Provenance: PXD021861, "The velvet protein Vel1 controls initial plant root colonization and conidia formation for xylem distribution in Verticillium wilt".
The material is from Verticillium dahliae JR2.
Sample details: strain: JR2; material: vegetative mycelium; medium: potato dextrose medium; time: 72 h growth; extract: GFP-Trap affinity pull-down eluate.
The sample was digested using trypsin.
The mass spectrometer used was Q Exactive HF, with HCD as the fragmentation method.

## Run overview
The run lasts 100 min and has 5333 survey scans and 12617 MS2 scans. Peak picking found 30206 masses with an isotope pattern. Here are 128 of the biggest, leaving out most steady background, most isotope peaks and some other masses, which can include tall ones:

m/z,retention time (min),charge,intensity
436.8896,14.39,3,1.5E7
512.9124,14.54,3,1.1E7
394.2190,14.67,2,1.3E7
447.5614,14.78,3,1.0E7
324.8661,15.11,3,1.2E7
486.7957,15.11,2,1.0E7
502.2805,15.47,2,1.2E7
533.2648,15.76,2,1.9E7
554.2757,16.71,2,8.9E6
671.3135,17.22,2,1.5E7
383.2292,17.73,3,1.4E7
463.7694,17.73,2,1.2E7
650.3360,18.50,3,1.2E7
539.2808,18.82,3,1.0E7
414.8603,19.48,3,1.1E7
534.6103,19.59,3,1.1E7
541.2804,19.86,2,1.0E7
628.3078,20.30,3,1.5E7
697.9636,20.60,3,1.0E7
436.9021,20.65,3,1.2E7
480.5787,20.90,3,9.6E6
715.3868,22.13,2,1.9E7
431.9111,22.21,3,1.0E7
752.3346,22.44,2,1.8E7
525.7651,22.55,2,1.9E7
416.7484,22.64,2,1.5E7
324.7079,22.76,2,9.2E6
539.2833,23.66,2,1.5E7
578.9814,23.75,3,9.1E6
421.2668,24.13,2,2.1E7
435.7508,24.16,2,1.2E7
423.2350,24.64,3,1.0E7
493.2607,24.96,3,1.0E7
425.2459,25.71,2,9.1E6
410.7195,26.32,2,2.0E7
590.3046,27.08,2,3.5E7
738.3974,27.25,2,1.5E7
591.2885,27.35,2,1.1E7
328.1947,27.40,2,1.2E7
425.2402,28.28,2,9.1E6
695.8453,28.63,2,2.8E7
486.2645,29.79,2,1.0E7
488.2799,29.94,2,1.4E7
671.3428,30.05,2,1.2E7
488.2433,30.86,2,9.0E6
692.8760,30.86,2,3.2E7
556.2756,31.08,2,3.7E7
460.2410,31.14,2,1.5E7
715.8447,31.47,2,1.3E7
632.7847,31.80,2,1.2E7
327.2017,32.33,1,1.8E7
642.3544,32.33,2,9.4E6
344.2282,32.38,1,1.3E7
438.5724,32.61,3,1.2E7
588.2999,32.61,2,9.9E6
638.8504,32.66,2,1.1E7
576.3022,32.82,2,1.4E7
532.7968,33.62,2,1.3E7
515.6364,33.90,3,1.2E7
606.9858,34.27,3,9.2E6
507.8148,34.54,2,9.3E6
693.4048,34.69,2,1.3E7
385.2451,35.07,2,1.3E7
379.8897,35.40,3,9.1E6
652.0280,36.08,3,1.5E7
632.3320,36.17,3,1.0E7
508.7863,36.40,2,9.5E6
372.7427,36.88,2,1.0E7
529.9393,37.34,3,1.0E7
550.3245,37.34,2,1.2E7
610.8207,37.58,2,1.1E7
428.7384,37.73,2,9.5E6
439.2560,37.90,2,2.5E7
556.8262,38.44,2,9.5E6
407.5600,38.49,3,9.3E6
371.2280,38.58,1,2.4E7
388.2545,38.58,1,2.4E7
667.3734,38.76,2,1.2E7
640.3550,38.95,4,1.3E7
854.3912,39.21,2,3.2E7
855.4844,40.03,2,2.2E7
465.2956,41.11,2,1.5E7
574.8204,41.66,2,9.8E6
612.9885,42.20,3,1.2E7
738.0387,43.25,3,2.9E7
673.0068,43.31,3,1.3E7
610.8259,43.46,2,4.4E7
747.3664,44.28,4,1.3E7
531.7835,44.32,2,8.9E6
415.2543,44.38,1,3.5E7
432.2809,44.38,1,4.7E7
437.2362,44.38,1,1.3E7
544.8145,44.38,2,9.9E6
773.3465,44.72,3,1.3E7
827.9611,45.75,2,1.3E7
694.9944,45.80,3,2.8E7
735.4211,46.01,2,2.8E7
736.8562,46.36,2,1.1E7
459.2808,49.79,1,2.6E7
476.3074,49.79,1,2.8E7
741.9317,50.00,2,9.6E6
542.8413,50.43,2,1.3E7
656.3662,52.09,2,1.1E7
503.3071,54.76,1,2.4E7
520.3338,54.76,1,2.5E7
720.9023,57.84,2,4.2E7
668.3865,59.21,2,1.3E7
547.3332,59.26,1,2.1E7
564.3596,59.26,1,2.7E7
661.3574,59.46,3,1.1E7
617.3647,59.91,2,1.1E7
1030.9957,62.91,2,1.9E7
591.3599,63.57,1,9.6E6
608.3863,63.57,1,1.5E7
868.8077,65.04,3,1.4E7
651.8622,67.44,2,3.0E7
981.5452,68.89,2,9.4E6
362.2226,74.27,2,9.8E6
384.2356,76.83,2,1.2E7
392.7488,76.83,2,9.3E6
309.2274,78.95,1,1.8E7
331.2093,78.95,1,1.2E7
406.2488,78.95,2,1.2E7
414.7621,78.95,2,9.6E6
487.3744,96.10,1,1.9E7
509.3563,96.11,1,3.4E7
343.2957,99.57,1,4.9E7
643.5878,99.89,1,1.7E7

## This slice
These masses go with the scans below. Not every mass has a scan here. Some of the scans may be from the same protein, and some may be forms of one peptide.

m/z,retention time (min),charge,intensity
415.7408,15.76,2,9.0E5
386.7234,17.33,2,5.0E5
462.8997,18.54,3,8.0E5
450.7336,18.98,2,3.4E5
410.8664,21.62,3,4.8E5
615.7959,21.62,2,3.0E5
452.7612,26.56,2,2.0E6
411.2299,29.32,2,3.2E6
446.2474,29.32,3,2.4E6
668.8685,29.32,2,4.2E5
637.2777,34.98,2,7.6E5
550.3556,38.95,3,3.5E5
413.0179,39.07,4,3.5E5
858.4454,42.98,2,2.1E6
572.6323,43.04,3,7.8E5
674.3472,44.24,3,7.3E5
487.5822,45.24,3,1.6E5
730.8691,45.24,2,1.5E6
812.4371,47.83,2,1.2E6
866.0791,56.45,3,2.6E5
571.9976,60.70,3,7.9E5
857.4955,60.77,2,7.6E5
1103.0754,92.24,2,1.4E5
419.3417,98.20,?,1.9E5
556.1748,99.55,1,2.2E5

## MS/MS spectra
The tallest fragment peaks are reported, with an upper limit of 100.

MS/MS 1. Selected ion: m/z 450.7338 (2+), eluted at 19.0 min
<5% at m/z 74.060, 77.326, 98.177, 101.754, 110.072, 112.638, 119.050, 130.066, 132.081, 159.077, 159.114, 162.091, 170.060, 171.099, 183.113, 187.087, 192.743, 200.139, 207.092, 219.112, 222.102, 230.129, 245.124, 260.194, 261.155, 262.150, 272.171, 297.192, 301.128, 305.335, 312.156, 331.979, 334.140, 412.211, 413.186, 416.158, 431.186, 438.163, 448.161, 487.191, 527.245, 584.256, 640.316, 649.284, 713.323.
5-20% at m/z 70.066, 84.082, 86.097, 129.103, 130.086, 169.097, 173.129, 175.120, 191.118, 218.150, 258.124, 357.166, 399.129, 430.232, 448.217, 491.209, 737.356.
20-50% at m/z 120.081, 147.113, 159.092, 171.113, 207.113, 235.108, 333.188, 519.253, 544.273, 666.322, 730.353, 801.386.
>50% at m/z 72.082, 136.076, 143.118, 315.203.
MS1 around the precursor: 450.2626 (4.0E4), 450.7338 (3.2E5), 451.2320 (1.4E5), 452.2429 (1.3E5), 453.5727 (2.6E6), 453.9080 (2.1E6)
Top candidate: VAWNDPAK (very strong, 99%)
What each peak is: P immonium = 70.066, V immonium = 72.082, K-NH3 immonium = 84.082, y1-H2O = 129.103, y1-NH3 = 130.086, a2 = 143.118, y1 = 147.113, W immonium = 159.092, internal-PA = 169.097, b2 = 171.113, y2-H2O = 200.139, y2 = 218.150, internal-AW-CO = 230.129, internal-AW = 258.124, y3-H2O = 297.192, internal-WN = 301.128, y3 = 315.203, y6-NH3++ = 357.166, internal-WND = 416.158, y4 = 430.232, internal-AWND = 487.191, y5-NH3 = 527.245, y5 = 544.273, y6-NH3 = 713.323, y6 = 730.353, y7 = 801.386
Likely also present: YAFADASR (2+, m/z 450.72): y1 = 175.120, b2 = 235.108, y2 = 262.150, y3 = 333.188, y4 = 448.217, y5 = 519.253, y6 = 666.322, y7 = 737.356

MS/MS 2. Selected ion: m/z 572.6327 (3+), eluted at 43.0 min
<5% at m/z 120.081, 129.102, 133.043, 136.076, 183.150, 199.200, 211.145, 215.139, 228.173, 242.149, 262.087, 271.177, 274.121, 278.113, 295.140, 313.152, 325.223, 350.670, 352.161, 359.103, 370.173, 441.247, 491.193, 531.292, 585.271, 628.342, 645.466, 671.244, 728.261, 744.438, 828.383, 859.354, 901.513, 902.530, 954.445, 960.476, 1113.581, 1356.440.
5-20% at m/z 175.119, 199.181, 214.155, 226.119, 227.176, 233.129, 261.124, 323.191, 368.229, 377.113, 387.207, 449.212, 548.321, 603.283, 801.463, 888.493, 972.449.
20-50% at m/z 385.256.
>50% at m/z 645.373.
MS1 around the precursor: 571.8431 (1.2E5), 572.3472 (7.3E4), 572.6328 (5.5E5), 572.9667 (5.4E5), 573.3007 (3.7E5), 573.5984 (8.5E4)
Top candidate: IIC(cam)TDPQSGVPYPLR (very strong, 99%)
What each peak is: C(cam) immonium = 133.043, Y immonium = 136.076, y1 = 175.119, internal-PL-CO = 183.150, a2 = 199.181, internal-PL = 211.145, internal-PQ = 226.119, b2 = 227.176, internal-PY-CO = 233.129, internal-PY = 261.124, internal-C(cam)T = 262.087, y2-NH3 = 271.177, internal-IC(cam) = 274.121, internal-PQS-H2O = 295.140, internal-PQS = 313.152, y5++ = 323.191, internal-C(cam)TD-H2O = 359.103, y3-NH3 = 368.229, internal-PQSG = 370.173, internal-C(cam)TD = 377.113, y3 = 385.256, b3 = 387.207, y4-NH3 = 531.292, y4 = 548.321, b5-H2O = 585.271, b5 = 603.283, y5-NH3 = 628.342, y5 = 645.373, y6 = 744.438, y7 = 801.463, y8 = 888.493, b9-H2O = 954.445, b9 = 972.449

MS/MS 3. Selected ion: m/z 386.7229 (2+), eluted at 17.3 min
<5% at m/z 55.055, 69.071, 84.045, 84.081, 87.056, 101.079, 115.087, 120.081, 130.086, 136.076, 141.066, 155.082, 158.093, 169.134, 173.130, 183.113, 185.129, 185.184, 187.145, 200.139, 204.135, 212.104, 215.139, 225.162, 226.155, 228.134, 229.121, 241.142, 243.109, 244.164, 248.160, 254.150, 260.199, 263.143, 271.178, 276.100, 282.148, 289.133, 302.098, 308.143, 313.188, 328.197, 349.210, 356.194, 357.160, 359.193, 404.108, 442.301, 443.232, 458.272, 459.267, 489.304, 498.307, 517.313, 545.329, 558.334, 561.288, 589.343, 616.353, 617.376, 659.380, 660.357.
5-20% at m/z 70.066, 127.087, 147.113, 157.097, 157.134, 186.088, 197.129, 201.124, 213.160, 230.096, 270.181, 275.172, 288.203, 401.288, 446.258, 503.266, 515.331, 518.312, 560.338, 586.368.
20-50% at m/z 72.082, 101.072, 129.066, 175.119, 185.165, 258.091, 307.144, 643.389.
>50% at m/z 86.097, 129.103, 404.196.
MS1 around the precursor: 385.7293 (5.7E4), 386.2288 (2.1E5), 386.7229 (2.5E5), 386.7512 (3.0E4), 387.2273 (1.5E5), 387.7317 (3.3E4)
Top candidate: GVIVPC(cam)K (strong, 95%)
What each peak is: P immonium = 70.066, V immonium = 72.082, K-NH3 immonium = 84.081, L/I immonium = 86.097, a2 = 129.103, y1-NH3 = 130.086, y1 = 147.113, b2 = 157.097, internal-VP-CO = 169.134, internal-VI-CO = 185.165, internal-VP = 197.129, internal-VI = 213.160, internal-PC(cam)-CO = 230.096, internal-PC(cam) = 258.091, b3 = 270.181, y2-H2O = 289.133, y2 = 307.144, internal-VPC(cam) = 357.160, y3 = 404.196, y4 = 503.266, y5 = 616.353

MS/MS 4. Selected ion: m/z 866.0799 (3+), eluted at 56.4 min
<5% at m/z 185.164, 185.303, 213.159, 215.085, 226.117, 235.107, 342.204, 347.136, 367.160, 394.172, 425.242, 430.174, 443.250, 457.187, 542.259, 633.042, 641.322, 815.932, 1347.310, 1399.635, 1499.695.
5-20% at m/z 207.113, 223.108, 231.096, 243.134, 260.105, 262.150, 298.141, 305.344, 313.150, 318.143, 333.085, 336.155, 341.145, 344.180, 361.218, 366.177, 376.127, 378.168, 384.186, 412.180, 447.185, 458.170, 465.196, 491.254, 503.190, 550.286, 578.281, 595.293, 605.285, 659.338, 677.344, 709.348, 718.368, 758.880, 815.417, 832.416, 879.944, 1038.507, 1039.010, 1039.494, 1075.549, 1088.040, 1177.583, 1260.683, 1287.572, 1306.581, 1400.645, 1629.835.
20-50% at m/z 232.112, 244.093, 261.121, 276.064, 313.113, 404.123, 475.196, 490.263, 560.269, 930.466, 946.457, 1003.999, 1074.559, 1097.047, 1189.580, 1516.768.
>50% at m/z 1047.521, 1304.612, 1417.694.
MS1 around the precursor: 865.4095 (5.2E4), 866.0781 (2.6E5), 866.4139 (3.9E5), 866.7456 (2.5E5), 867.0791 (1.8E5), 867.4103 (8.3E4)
Top candidate: AGDC(cam)VSFTELVLDDKNNLDEVSR (very strong, 99%)
What each peak is: internal-LV-CO = 185.164, internal-SF-CO = 207.113, internal-LV = 213.159, internal-TE = 231.096, internal-C(cam)V-CO = 232.112, internal-SF = 235.107, internal-EL = 243.134, b3 = 244.093, internal-C(cam)V = 260.105, y2 = 262.150, internal-DC(cam) = 276.064, internal-SFT-H2O = 318.143, internal-GDC(cam) = 333.085, internal-SFT = 336.155, internal-ELV = 342.204, internal-TEL = 344.180, internal-C(cam)VS = 347.136, y3 = 361.218, a4 = 376.127, b4 = 404.123, internal-TELV = 443.250, internal-SFTE = 465.196, a5 = 475.196, y4 = 490.263, b5 = 503.190, y10++ = 595.293, y5 = 605.285, y12++ = 709.348, y6 = 718.368, y13++ = 758.880, y14++ = 815.417, y7 = 832.416, y15++ = 879.944, y16++ = 930.466, y8 = 946.457, y17++ = 1003.999, y18-H2O++ = 1038.507, y18-NH3++ = 1039.010, y18++ = 1047.521, y9 = 1074.559, y19-H2O++ = 1088.040, y19++ = 1097.047, y10 = 1189.580, y11-NH3 = 1287.572, y11 = 1304.612, y12-NH3 = 1400.645, y12 = 1417.694, y13 = 1516.768, y14 = 1629.835

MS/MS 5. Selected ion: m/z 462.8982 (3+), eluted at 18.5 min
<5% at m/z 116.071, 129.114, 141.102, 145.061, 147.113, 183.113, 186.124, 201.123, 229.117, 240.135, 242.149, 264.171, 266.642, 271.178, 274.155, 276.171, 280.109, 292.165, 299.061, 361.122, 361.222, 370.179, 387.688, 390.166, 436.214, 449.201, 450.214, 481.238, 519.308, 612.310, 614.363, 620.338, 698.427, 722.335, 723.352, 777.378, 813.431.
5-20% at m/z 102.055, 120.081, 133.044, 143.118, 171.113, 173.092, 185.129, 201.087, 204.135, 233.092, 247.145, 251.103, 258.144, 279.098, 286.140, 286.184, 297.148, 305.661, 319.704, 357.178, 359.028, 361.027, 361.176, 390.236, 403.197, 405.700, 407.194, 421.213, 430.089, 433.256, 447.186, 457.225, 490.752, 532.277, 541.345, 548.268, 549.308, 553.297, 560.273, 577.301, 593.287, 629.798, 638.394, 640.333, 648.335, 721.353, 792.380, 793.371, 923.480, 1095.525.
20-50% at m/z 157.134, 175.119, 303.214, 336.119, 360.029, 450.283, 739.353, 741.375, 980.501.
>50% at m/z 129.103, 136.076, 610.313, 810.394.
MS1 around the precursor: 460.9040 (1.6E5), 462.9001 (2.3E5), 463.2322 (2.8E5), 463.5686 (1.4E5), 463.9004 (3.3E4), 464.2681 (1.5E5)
Top candidate: KYDGIAEC(cam)FKR (very strong, 99%)
What each peak is: E immonium = 102.055, F immonium = 120.081, R immonium = 129.114, C(cam) immonium = 133.044, Y immonium = 136.076, internal-GI-CO = 143.118, internal-IA-CO = 157.134, internal-GI = 171.113, internal-AE-CO = 173.092, y1 = 175.119, internal-IA = 185.129, internal-AE = 201.087, internal-GIA = 242.149, internal-YD-CO = 251.103, a2 = 264.171, b2-H2O = 274.155, internal-FK = 276.171, internal-YD = 279.098, internal-DGI = 286.140, y2-NH3 = 286.184, b2 = 292.165, y4-NH3++ = 297.148, y2 = 303.214, y4++ = 305.661, internal-YDG = 336.119, internal-DGIA = 357.178, y5-H2O++ = 361.176, y5++ = 370.179, b3-NH3 = 390.166, y6++ = 405.700, b3 = 407.194, y3-NH3 = 433.256, b4-NH3 = 447.186, internal-YDGI = 449.201, y3 = 450.283, precursor-NH3+++ = 457.225, y8++ = 490.752, y9++ = 548.268, b5-NH3 = 560.273, b5 = 577.301, y4-NH3 = 593.287, y4 = 610.313, a6 = 620.338, y10++ = 629.798, b6 = 648.335, y5-H2O = 721.353, y5-NH3 = 722.335, y5 = 739.353, b7 = 777.378, y6-H2O = 792.380, y6-NH3 = 793.371, y6 = 810.394, y7 = 923.480, y8 = 980.501, y9 = 1095.525

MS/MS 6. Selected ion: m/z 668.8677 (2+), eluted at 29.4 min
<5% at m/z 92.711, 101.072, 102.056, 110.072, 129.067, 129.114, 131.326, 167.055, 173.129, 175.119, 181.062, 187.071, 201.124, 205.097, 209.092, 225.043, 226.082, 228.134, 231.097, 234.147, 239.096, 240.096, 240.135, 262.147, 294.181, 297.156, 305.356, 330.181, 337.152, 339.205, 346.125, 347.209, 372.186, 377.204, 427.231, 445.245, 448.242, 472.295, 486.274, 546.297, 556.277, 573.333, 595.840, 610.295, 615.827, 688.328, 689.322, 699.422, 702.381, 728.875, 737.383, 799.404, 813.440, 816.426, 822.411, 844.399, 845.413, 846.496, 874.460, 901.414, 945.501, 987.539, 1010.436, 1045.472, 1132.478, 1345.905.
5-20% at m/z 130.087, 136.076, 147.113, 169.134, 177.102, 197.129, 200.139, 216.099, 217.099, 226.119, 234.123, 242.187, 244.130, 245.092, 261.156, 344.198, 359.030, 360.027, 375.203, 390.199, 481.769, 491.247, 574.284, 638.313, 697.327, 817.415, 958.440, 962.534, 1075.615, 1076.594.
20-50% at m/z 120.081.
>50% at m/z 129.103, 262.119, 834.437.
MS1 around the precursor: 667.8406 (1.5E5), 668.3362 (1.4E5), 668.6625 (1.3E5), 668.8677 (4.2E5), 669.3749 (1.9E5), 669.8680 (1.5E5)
Top candidate: FNIKPVFTENK (very strong, 99%)
What each peak is: E immonium = 102.056, F immonium = 120.081, y1-H2O = 129.103, y1-NH3 = 130.087, y1 = 147.113, internal-PV-CO = 169.134, internal-PV = 197.129, internal-NI-CO = 200.139, internal-NI = 228.134, internal-TE = 231.097, a2 = 234.123, internal-IK = 242.187, y2-NH3 = 244.130, b2-NH3 = 245.092, y2 = 261.156, b2 = 262.119, internal-PVF = 344.198, a3 = 347.209, y3-H2O = 372.186, b3 = 375.203, y3 = 390.199, internal-PVFT = 445.245, internal-KPVF = 472.295, y8++ = 481.769, b4-NH3 = 486.274, y4 = 491.247, internal-PVFTE = 574.284, y5 = 638.313, internal-PVFTEN = 688.328, b6 = 699.422, y6 = 737.383, y7-H2O = 816.426, y7-NH3 = 817.415, y7 = 834.437, b7 = 846.496, y8-NH3 = 945.501, y8 = 962.534, y9 = 1075.615

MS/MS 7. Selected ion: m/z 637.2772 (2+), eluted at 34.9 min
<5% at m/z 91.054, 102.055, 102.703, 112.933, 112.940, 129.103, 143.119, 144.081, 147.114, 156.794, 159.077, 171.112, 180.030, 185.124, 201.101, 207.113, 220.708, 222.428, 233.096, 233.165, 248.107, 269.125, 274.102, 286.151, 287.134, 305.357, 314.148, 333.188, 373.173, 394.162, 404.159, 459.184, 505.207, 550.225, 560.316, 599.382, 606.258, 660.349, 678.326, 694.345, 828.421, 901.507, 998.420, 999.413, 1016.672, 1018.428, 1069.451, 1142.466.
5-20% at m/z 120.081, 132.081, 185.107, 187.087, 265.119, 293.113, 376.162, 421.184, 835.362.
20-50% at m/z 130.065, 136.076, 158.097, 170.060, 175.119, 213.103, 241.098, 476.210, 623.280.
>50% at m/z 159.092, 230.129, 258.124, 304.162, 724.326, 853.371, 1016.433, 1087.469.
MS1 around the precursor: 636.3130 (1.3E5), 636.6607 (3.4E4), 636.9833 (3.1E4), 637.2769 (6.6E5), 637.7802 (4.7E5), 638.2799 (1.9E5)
Top candidate: WAYETFGDER (very strong, 99%)
What each peak is: E immonium = 102.055, F immonium = 120.081, Y immonium = 136.076, W immonium = 159.092, y1 = 175.119, a2 = 230.129, b2 = 258.124, internal-YE-CO = 265.119, y2-H2O = 286.151, y2-NH3 = 287.134, internal-YE = 293.113, y2 = 304.162, internal-YET = 394.162, b3 = 421.184, y4-NH3 = 459.184, y4 = 476.210, b4 = 550.225, y5-NH3 = 606.258, y5 = 623.280, y6 = 724.326, y7-H2O = 835.362, y7 = 853.371, y8-H2O = 998.420, y8-NH3 = 999.413, y8 = 1016.433, y9-H2O = 1069.451, y9 = 1087.469

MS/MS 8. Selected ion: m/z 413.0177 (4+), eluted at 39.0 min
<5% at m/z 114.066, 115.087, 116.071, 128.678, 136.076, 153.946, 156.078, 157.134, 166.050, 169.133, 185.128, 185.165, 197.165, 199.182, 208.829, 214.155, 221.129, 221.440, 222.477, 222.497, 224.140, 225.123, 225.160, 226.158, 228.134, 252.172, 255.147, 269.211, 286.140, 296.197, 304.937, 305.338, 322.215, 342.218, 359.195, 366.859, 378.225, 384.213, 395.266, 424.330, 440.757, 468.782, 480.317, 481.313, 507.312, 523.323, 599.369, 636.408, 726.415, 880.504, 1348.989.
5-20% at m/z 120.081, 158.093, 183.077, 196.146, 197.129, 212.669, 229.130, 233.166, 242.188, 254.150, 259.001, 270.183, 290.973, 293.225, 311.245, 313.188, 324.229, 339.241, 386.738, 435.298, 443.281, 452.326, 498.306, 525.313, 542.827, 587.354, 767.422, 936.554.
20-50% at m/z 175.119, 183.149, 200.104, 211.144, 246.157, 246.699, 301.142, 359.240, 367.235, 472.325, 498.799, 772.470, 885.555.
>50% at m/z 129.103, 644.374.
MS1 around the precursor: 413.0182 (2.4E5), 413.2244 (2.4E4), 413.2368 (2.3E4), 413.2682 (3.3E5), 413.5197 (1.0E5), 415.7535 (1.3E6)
Top candidate: IKPIIAQLKGDLLAR (very strong, 98%)
What each peak is: internal-IA-CO = 157.134, y1-NH3 = 158.093, y1 = 175.119, internal-PI-CO = 183.149, internal-IA = 185.128, internal-AQ = 200.104, internal-PI = 211.144, b2-NH3 = 225.160, internal-KP = 226.158, y2-NH3 = 229.130, b2 = 242.188, y2 = 246.157, internal-GDL = 286.140, a3 = 311.245, internal-IAQ = 313.188, b3-NH3 = 322.215, internal-PII = 324.229, b3 = 339.241, y3-NH3 = 342.218, y3 = 359.240, y7-NH3++ = 378.225, y7++ = 386.738, internal-PIIA = 395.266, a4 = 424.330, b4-NH3 = 435.298, y8++ = 443.281, b4 = 452.326, y4 = 472.325, y9-H2O++ = 498.306, y9-NH3++ = 498.799, y9++ = 507.312, internal-PIIAQ = 523.323, y10++ = 542.827, y5 = 587.354, y11++ = 599.369, internal-PIIAQL = 636.408, y6 = 644.374, y7 = 772.470, y8 = 885.555

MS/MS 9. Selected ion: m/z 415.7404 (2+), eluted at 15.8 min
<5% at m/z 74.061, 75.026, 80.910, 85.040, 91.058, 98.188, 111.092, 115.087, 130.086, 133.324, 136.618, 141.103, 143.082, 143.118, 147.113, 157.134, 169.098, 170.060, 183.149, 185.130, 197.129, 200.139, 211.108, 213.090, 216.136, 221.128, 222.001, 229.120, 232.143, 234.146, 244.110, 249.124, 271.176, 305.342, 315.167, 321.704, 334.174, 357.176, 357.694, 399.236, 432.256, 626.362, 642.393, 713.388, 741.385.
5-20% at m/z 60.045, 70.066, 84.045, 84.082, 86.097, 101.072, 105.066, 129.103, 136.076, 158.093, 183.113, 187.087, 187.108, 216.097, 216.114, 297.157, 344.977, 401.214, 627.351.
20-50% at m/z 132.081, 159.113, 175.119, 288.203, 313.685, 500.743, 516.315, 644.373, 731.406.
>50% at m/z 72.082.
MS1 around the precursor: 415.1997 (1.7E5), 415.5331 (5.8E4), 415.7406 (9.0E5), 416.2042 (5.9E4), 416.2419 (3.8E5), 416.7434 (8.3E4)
Top candidate: VSQVEIR (very strong, 98%)
What each peak is: S immonium = 60.045, V immonium = 72.082, E-H2O immonium = 84.045, L/I immonium = 86.097, Q immonium = 101.072, y1-NH3 = 158.093, a2 = 159.113, b2-H2O = 169.098, y1 = 175.119, b2 = 187.108, internal-VE-H2O = 211.108, internal-SQ = 216.097, internal-VE = 229.120, y2-NH3 = 271.176, y2 = 288.203, b3-H2O = 297.157, y5-H2O++ = 313.685, b3 = 315.167, internal-QVE = 357.176, y6-NH3++ = 357.694, y3-H2O = 399.236, y4 = 516.315, y5-H2O = 626.362, y5-NH3 = 627.351, y5 = 644.373, y6 = 731.406

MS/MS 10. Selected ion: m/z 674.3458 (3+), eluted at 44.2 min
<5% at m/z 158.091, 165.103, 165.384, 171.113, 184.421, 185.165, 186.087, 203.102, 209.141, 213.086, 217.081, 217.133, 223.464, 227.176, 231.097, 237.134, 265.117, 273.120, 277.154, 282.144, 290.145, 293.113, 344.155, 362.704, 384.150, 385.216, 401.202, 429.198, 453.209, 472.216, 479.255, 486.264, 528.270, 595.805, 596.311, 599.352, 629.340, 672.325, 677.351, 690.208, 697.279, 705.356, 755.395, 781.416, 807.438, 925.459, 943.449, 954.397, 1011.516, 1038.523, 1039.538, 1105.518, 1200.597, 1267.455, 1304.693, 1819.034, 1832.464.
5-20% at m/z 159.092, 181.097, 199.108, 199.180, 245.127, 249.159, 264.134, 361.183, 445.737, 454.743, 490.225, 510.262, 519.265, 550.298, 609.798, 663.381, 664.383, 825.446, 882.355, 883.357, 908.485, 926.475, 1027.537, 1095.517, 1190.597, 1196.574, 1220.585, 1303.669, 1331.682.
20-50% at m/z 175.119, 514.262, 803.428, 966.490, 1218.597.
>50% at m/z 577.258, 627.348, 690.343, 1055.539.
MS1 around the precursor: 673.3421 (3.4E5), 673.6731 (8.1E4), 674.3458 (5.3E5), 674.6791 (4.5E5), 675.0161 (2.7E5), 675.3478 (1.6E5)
Top candidate: LRDEIPTTEYLISEADR (very strong, 99%)
What each peak is: y1-NH3 = 158.091, internal-PT-CO = 171.113, y1 = 175.119, y3++ = 181.097, internal-PT = 199.108, internal-LI-CO = 199.180, internal-TT = 203.102, internal-TE-H2O = 213.086, internal-SE = 217.081, internal-LI = 227.176, internal-TE = 231.097, internal-YL-CO = 249.159, internal-EY-CO = 265.117, y2-NH3 = 273.120, internal-YL = 277.154, y2 = 290.145, internal-EY = 293.113, y3-NH3 = 344.155, y3 = 361.183, b6++ = 362.704, b3 = 385.216, internal-ISEA = 401.202, internal-PTTE = 429.198, b8-H2O++ = 454.743, y4-H2O = 472.216, a4 = 486.264, y4 = 490.225, b4 = 514.262, b9-H2O++ = 519.265, b9++ = 528.270, y5 = 577.258, a5 = 599.352, b10++ = 609.798, b5 = 627.348, y6-H2O = 672.325, y6 = 690.343, y7 = 803.428, b7-H2O = 807.438, b7 = 825.446, b8-H2O = 908.485, y8 = 966.490, a9 = 1027.537, b9-NH3 = 1038.523, b9 = 1055.539, y9 = 1095.517, a10 = 1190.597, y10 = 1196.574, b10-H2O = 1200.597, b10 = 1218.597, b11 = 1331.682
Likely also present: HVELALWDTAGQEDYDR (3+, m/z 673.31): b2 = 237.134, y3 = 453.209, b5 = 550.298, b6 = 663.381, y5 = 697.279, y7 = 882.355

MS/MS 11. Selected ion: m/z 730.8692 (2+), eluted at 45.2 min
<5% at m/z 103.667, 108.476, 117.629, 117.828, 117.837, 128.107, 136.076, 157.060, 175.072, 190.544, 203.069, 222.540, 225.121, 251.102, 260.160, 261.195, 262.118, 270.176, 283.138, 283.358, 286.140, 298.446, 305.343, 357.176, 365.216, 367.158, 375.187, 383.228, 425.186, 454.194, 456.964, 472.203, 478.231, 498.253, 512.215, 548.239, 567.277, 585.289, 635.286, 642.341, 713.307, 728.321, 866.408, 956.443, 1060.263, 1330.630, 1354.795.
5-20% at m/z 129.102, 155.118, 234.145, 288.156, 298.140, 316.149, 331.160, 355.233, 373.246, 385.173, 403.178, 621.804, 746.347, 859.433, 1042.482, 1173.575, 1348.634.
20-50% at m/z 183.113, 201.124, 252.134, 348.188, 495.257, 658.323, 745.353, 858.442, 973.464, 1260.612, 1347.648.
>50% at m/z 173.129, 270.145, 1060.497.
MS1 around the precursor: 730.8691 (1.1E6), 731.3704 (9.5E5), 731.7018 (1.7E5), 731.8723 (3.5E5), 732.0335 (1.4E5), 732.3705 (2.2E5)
Top candidate: ISSISDLSYFNSK (very strong, 99%)
What each peak is: y1-H2O = 129.102, Y immonium = 136.076, internal-SS-H2O = 157.060, a2 = 173.129, internal-SS = 175.072, b2-H2O = 183.113, b2 = 201.124, internal-SD = 203.069, y2 = 234.145, internal-SY = 251.102, a3 = 260.160, internal-FN = 262.118, b3-H2O = 270.145, b3 = 288.156, internal-ISD-H2O = 298.140, internal-ISD = 316.149, y3-NH3 = 331.160, y3 = 348.188, internal-SSIS = 375.187, b4-H2O = 383.228, internal-YFN = 425.186, y4-NH3 = 478.231, y4 = 495.257, internal-SYFN = 512.215, b6-H2O = 585.289, y11-H2O++ = 621.804, y5 = 658.323, y6-NH3 = 728.321, y6 = 745.353, y7 = 858.442, y8-NH3 = 956.443, y8 = 973.464, y9-H2O = 1042.482, y9 = 1060.497, y10 = 1173.575, y11 = 1260.612, y12-NH3 = 1330.630, y12 = 1347.648

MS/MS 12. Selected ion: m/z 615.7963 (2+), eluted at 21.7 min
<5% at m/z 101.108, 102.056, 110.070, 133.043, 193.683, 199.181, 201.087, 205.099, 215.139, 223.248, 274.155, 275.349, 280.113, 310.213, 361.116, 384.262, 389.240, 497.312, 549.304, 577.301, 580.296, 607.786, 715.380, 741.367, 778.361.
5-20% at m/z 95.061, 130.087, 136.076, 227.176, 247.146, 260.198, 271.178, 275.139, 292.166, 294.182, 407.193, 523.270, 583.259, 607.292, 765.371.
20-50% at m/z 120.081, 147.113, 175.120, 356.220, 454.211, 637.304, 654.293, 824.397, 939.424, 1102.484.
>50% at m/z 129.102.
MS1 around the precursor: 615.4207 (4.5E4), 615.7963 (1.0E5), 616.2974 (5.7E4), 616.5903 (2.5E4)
Compared with scan 5, this peptide measures about 156.09 Da lighter. The peaks in common include that scan's b2, b3 and b5. Shifted by that mass: scan 5's y3 to 294.182 (y2 here), y4 to 454.211 (y3 here), y5 to 583.259 (y4 here), y6 to 654.293 (y5 here), y8 to 824.397 (y7 here).
Top candidate: KYDGIAEC(cam)FK (very strong, 99%)
What each peak is: a1 = 101.108, E immonium = 102.056, F immonium = 120.081, y1-H2O = 129.102, y1-NH3 = 130.087, C(cam) immonium = 133.043, Y immonium = 136.076, y1 = 147.113, internal-AE = 201.087, b2-H2O = 274.155, b2-NH3 = 275.139, b2 = 292.166, y2 = 294.182, internal-AEC(cam) = 361.116, b3 = 407.193, y3 = 454.211, a5 = 549.304, b5 = 577.301, y4 = 583.259, y5 = 654.293, y7 = 824.397, y8 = 939.424, y9 = 1102.484

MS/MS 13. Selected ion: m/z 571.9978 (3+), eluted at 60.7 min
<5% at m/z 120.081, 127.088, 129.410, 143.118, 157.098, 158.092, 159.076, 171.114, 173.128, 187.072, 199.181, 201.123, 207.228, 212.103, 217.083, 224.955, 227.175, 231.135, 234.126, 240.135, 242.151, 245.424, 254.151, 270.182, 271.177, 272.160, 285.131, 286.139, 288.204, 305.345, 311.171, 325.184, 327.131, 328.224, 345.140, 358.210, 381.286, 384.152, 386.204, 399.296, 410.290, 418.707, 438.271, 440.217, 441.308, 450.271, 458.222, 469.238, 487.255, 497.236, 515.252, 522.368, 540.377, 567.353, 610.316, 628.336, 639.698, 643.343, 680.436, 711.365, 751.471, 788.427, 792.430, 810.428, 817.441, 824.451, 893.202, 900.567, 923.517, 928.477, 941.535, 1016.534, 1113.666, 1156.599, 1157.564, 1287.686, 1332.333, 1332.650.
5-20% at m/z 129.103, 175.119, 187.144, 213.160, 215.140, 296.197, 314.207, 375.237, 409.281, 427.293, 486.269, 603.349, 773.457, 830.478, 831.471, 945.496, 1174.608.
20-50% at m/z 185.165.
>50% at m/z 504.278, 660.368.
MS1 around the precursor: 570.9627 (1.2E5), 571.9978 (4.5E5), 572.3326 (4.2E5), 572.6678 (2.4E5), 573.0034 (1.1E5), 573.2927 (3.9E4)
Top candidate: IVTIIGTADGLGVESLR (very strong, 99%)
What each peak is: internal-GV-CO = 129.103, internal-IG-CO = 143.118, internal-GV = 157.098, y1-NH3 = 158.092, internal-GT = 159.076, internal-IG = 171.114, internal-VT-CO = 173.128, y1 = 175.119, a2 = 185.165, internal-AD = 187.072, internal-TI-CO = 187.144, internal-II-CO = 199.181, internal-VT = 201.123, b2 = 213.160, internal-TI = 215.140, internal-ES = 217.083, internal-II = 227.175, internal-IGT-H2O = 254.151, internal-LGV = 270.182, y2-NH3 = 271.177, internal-IGT = 272.160, internal-DGL = 286.139, y2 = 288.204, b3-H2O = 296.197, b3 = 314.207, internal-TII = 328.224, internal-GTAD = 345.140, y3-NH3 = 358.210, y3 = 375.237, a4 = 399.296, b4-H2O = 409.281, b4 = 427.293, y4-H2O = 486.269, y4-NH3 = 487.255, y4 = 504.278, b5-H2O = 522.368, b5 = 540.377, y5 = 603.349, y6-NH3 = 643.343, y6 = 660.368, b7-H2O = 680.436, b8-H2O = 751.471, y7 = 773.457, y16-NH3++ = 792.430, y8 = 830.478, b10-H2O = 923.517, y9-NH3 = 928.477, b10 = 941.535, y9 = 945.496, y10 = 1016.534, y12-H2O = 1156.599, y12-NH3 = 1157.564, y12 = 1174.608, y13 = 1287.686

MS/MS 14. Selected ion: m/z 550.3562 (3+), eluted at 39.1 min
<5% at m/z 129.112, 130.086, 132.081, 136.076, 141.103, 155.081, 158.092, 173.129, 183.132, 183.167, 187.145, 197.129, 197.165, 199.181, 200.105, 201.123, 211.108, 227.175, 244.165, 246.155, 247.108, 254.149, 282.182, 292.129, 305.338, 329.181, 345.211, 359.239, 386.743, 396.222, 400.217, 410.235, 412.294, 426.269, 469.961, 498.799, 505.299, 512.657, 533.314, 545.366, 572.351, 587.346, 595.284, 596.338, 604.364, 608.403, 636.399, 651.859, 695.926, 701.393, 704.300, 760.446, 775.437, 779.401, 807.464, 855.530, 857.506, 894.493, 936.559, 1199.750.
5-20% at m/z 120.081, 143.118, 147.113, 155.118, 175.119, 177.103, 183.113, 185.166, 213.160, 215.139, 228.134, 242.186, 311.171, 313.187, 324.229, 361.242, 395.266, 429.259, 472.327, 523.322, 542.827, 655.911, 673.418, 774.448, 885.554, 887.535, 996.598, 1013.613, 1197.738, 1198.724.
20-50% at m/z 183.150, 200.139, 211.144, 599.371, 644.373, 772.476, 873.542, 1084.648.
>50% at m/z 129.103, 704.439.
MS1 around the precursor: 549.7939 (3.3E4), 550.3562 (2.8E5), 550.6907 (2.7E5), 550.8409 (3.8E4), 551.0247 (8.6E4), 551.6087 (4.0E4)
Same neutral mass as scan 8, at another charge and at about the same time. Recurring here: scan 8's y4, y5, y6, y7, y7++, y8, y10++ and y11++.
Top candidate: IKPIIAQLKGDLLAR (very strong, 99%)
What each peak is: R immonium = 129.112, y1-NH3 = 158.092, y1 = 175.119, b2 = 242.186, y2 = 246.155, internal-IAQ = 313.187, internal-PII = 324.229, y3 = 359.239, y7++ = 386.743, internal-PIIA = 395.266, internal-IIAQ = 426.269, y13+++ = 469.961, y4 = 472.327, y9-NH3++ = 498.799, y14+++ = 512.657, internal-PIIAQ = 523.322, y10++ = 542.827, y5 = 587.346, y11++ = 599.371, y6 = 644.373, y12++ = 655.911, y13-NH3++ = 695.926, y13++ = 704.439, y7 = 772.476, y8 = 885.554, y9 = 1013.613, y10 = 1084.648, y11 = 1197.738
Likely also present: NLTVQALTLK (2+, m/z 550.84): y1 = 147.113, b2 = 228.134, b3 = 329.181, y3 = 361.242, y5 = 545.366, y8 = 873.542

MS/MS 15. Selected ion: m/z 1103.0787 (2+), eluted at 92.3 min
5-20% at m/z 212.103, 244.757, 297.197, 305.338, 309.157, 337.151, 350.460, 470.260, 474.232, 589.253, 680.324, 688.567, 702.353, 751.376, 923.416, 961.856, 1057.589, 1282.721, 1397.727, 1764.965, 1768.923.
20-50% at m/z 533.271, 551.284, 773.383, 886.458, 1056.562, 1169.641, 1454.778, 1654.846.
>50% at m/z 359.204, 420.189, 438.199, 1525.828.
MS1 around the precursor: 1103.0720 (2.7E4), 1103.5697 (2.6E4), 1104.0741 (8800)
Top candidate: (pyro)-QPGATLEAGDILGILALDDPSR (very strong, 99%)
What each peak is: a4 = 309.157, b4 = 337.151, y3 = 359.204, b5-H2O = 420.189, b5 = 438.199, y4 = 474.232, b6-H2O = 533.271, b6 = 551.284, y5 = 589.253, b7 = 680.324, y6 = 702.353, b8 = 751.376, y7 = 773.383, y8 = 886.458, b10 = 923.416, y10 = 1056.562, y11 = 1169.641, y12 = 1282.721, y14 = 1454.778, y15 = 1525.828, y16 = 1654.846

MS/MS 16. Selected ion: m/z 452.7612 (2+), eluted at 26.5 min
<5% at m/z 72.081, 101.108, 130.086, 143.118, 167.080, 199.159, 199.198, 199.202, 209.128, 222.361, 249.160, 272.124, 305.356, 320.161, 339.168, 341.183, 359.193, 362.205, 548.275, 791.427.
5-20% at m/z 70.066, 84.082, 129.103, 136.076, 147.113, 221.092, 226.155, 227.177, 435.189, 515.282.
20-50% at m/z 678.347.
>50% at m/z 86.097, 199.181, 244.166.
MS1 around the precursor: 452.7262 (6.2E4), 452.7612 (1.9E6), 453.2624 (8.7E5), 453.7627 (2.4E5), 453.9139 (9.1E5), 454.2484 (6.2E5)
Top candidate: LLYGVDPK (very strong, 99%)
What each peak is: P immonium = 70.066, V immonium = 72.081, K-NH3 immonium = 84.082, L/I immonium = 86.097, K immonium = 101.108, y1-H2O = 129.103, y1-NH3 = 130.086, Y immonium = 136.076, y1 = 147.113, a2 = 199.181, internal-YG = 221.092, y2-H2O = 226.155, b2 = 227.177, y2 = 244.166, internal-GVD = 272.124, internal-YGV = 320.161, y3-H2O = 341.183, y3 = 359.193, internal-YGVD = 435.189, y5 = 515.282, y6 = 678.347, y7 = 791.427

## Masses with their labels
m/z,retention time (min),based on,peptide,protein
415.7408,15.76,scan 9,VSQVEIR,Biotin carboxylase (A0AA44WMY0)
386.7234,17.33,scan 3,GVIVPC(cam)K,Biotin carboxylase (A0AA44WMY0)
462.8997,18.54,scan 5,KYDGIAEC(cam)FKR,ADP/ATP translocase (A0A2J8CXR0)
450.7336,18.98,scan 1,VAWNDPAK,Biotin carboxylase (A0AA44WMY0)
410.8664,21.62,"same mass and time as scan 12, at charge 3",KYDGIAEC(cam)FK,ADP/ATP translocase (A0A2J8CXR0)
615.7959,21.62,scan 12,KYDGIAEC(cam)FK,ADP/ATP translocase (A0A2J8CXR0)
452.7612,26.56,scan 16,LLYGVDPK,Biotin carboxylase (A0AA44WMY0)
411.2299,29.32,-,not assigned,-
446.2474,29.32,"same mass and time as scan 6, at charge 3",FNIKPVFTENK,Biotin carboxylase (A0AA44WMY0)
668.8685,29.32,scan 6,FNIKPVFTENK,Biotin carboxylase (A0AA44WMY0)
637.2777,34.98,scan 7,WAYETFGDER,Biotin carboxylase (A0AA44WMY0)
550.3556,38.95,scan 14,IKPIIAQLKGDLLAR,Biotin carboxylase (A0AA44WMY0)
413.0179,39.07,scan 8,IKPIIAQLKGDLLAR,Biotin carboxylase (A0AA44WMY0)
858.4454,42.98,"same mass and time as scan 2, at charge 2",IIC(cam)TDPQSGVPYPLR,Biotin carboxylase (A0AA44WMY0)
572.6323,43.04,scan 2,IIC(cam)TDPQSGVPYPLR,Biotin carboxylase (A0AA44WMY0)
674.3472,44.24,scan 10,LRDEIPTTEYLISEADR,Biotin carboxylase (A0AA44WMY0)
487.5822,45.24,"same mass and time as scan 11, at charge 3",ISSISDLSYFNSK,Biotin carboxylase (A0AA44WMY0)
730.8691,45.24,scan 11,ISSISDLSYFNSK,Biotin carboxylase (A0AA44WMY0)
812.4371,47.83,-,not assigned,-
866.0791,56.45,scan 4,AGDC(cam)VSFTELVLDDKNNLDEVSR,Biotin carboxylase (A0AA44WMY0)
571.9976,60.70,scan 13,IVTIIGTADGLGVESLR,Biotin carboxylase (A0AA44WMY0)
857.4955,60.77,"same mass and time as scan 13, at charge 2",IVTIIGTADGLGVESLR,Biotin carboxylase (A0AA44WMY0)
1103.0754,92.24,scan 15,(pyro)-QPGATLEAGDILGILALDDPSR,Biotin carboxylase (A0AA44WMY0)
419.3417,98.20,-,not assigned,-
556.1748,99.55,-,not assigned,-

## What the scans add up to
- Scans 1, 2, 3, 4, 6, 7, 8, 9, 10, 11, 13, 14, 15 and 16: 13 peptides of Biotin carboxylase (BJF96_g3229, A0AA44WMY0). These scans cover residues 81-90, 419-426, 752-773, 1170-1182, 1191-1197, 1271-1285, 1337-1347, 1376-1392, 1449-1470, 1572-1594, 1680-1687 and 1724-1740 of its 2281 residues.
- Scans 5 and 12: 2 peptides of ADP/ATP translocase (BJF96_g4084, A0A2J8CXR0). These scans cover residues 57-67 of its 310 residues.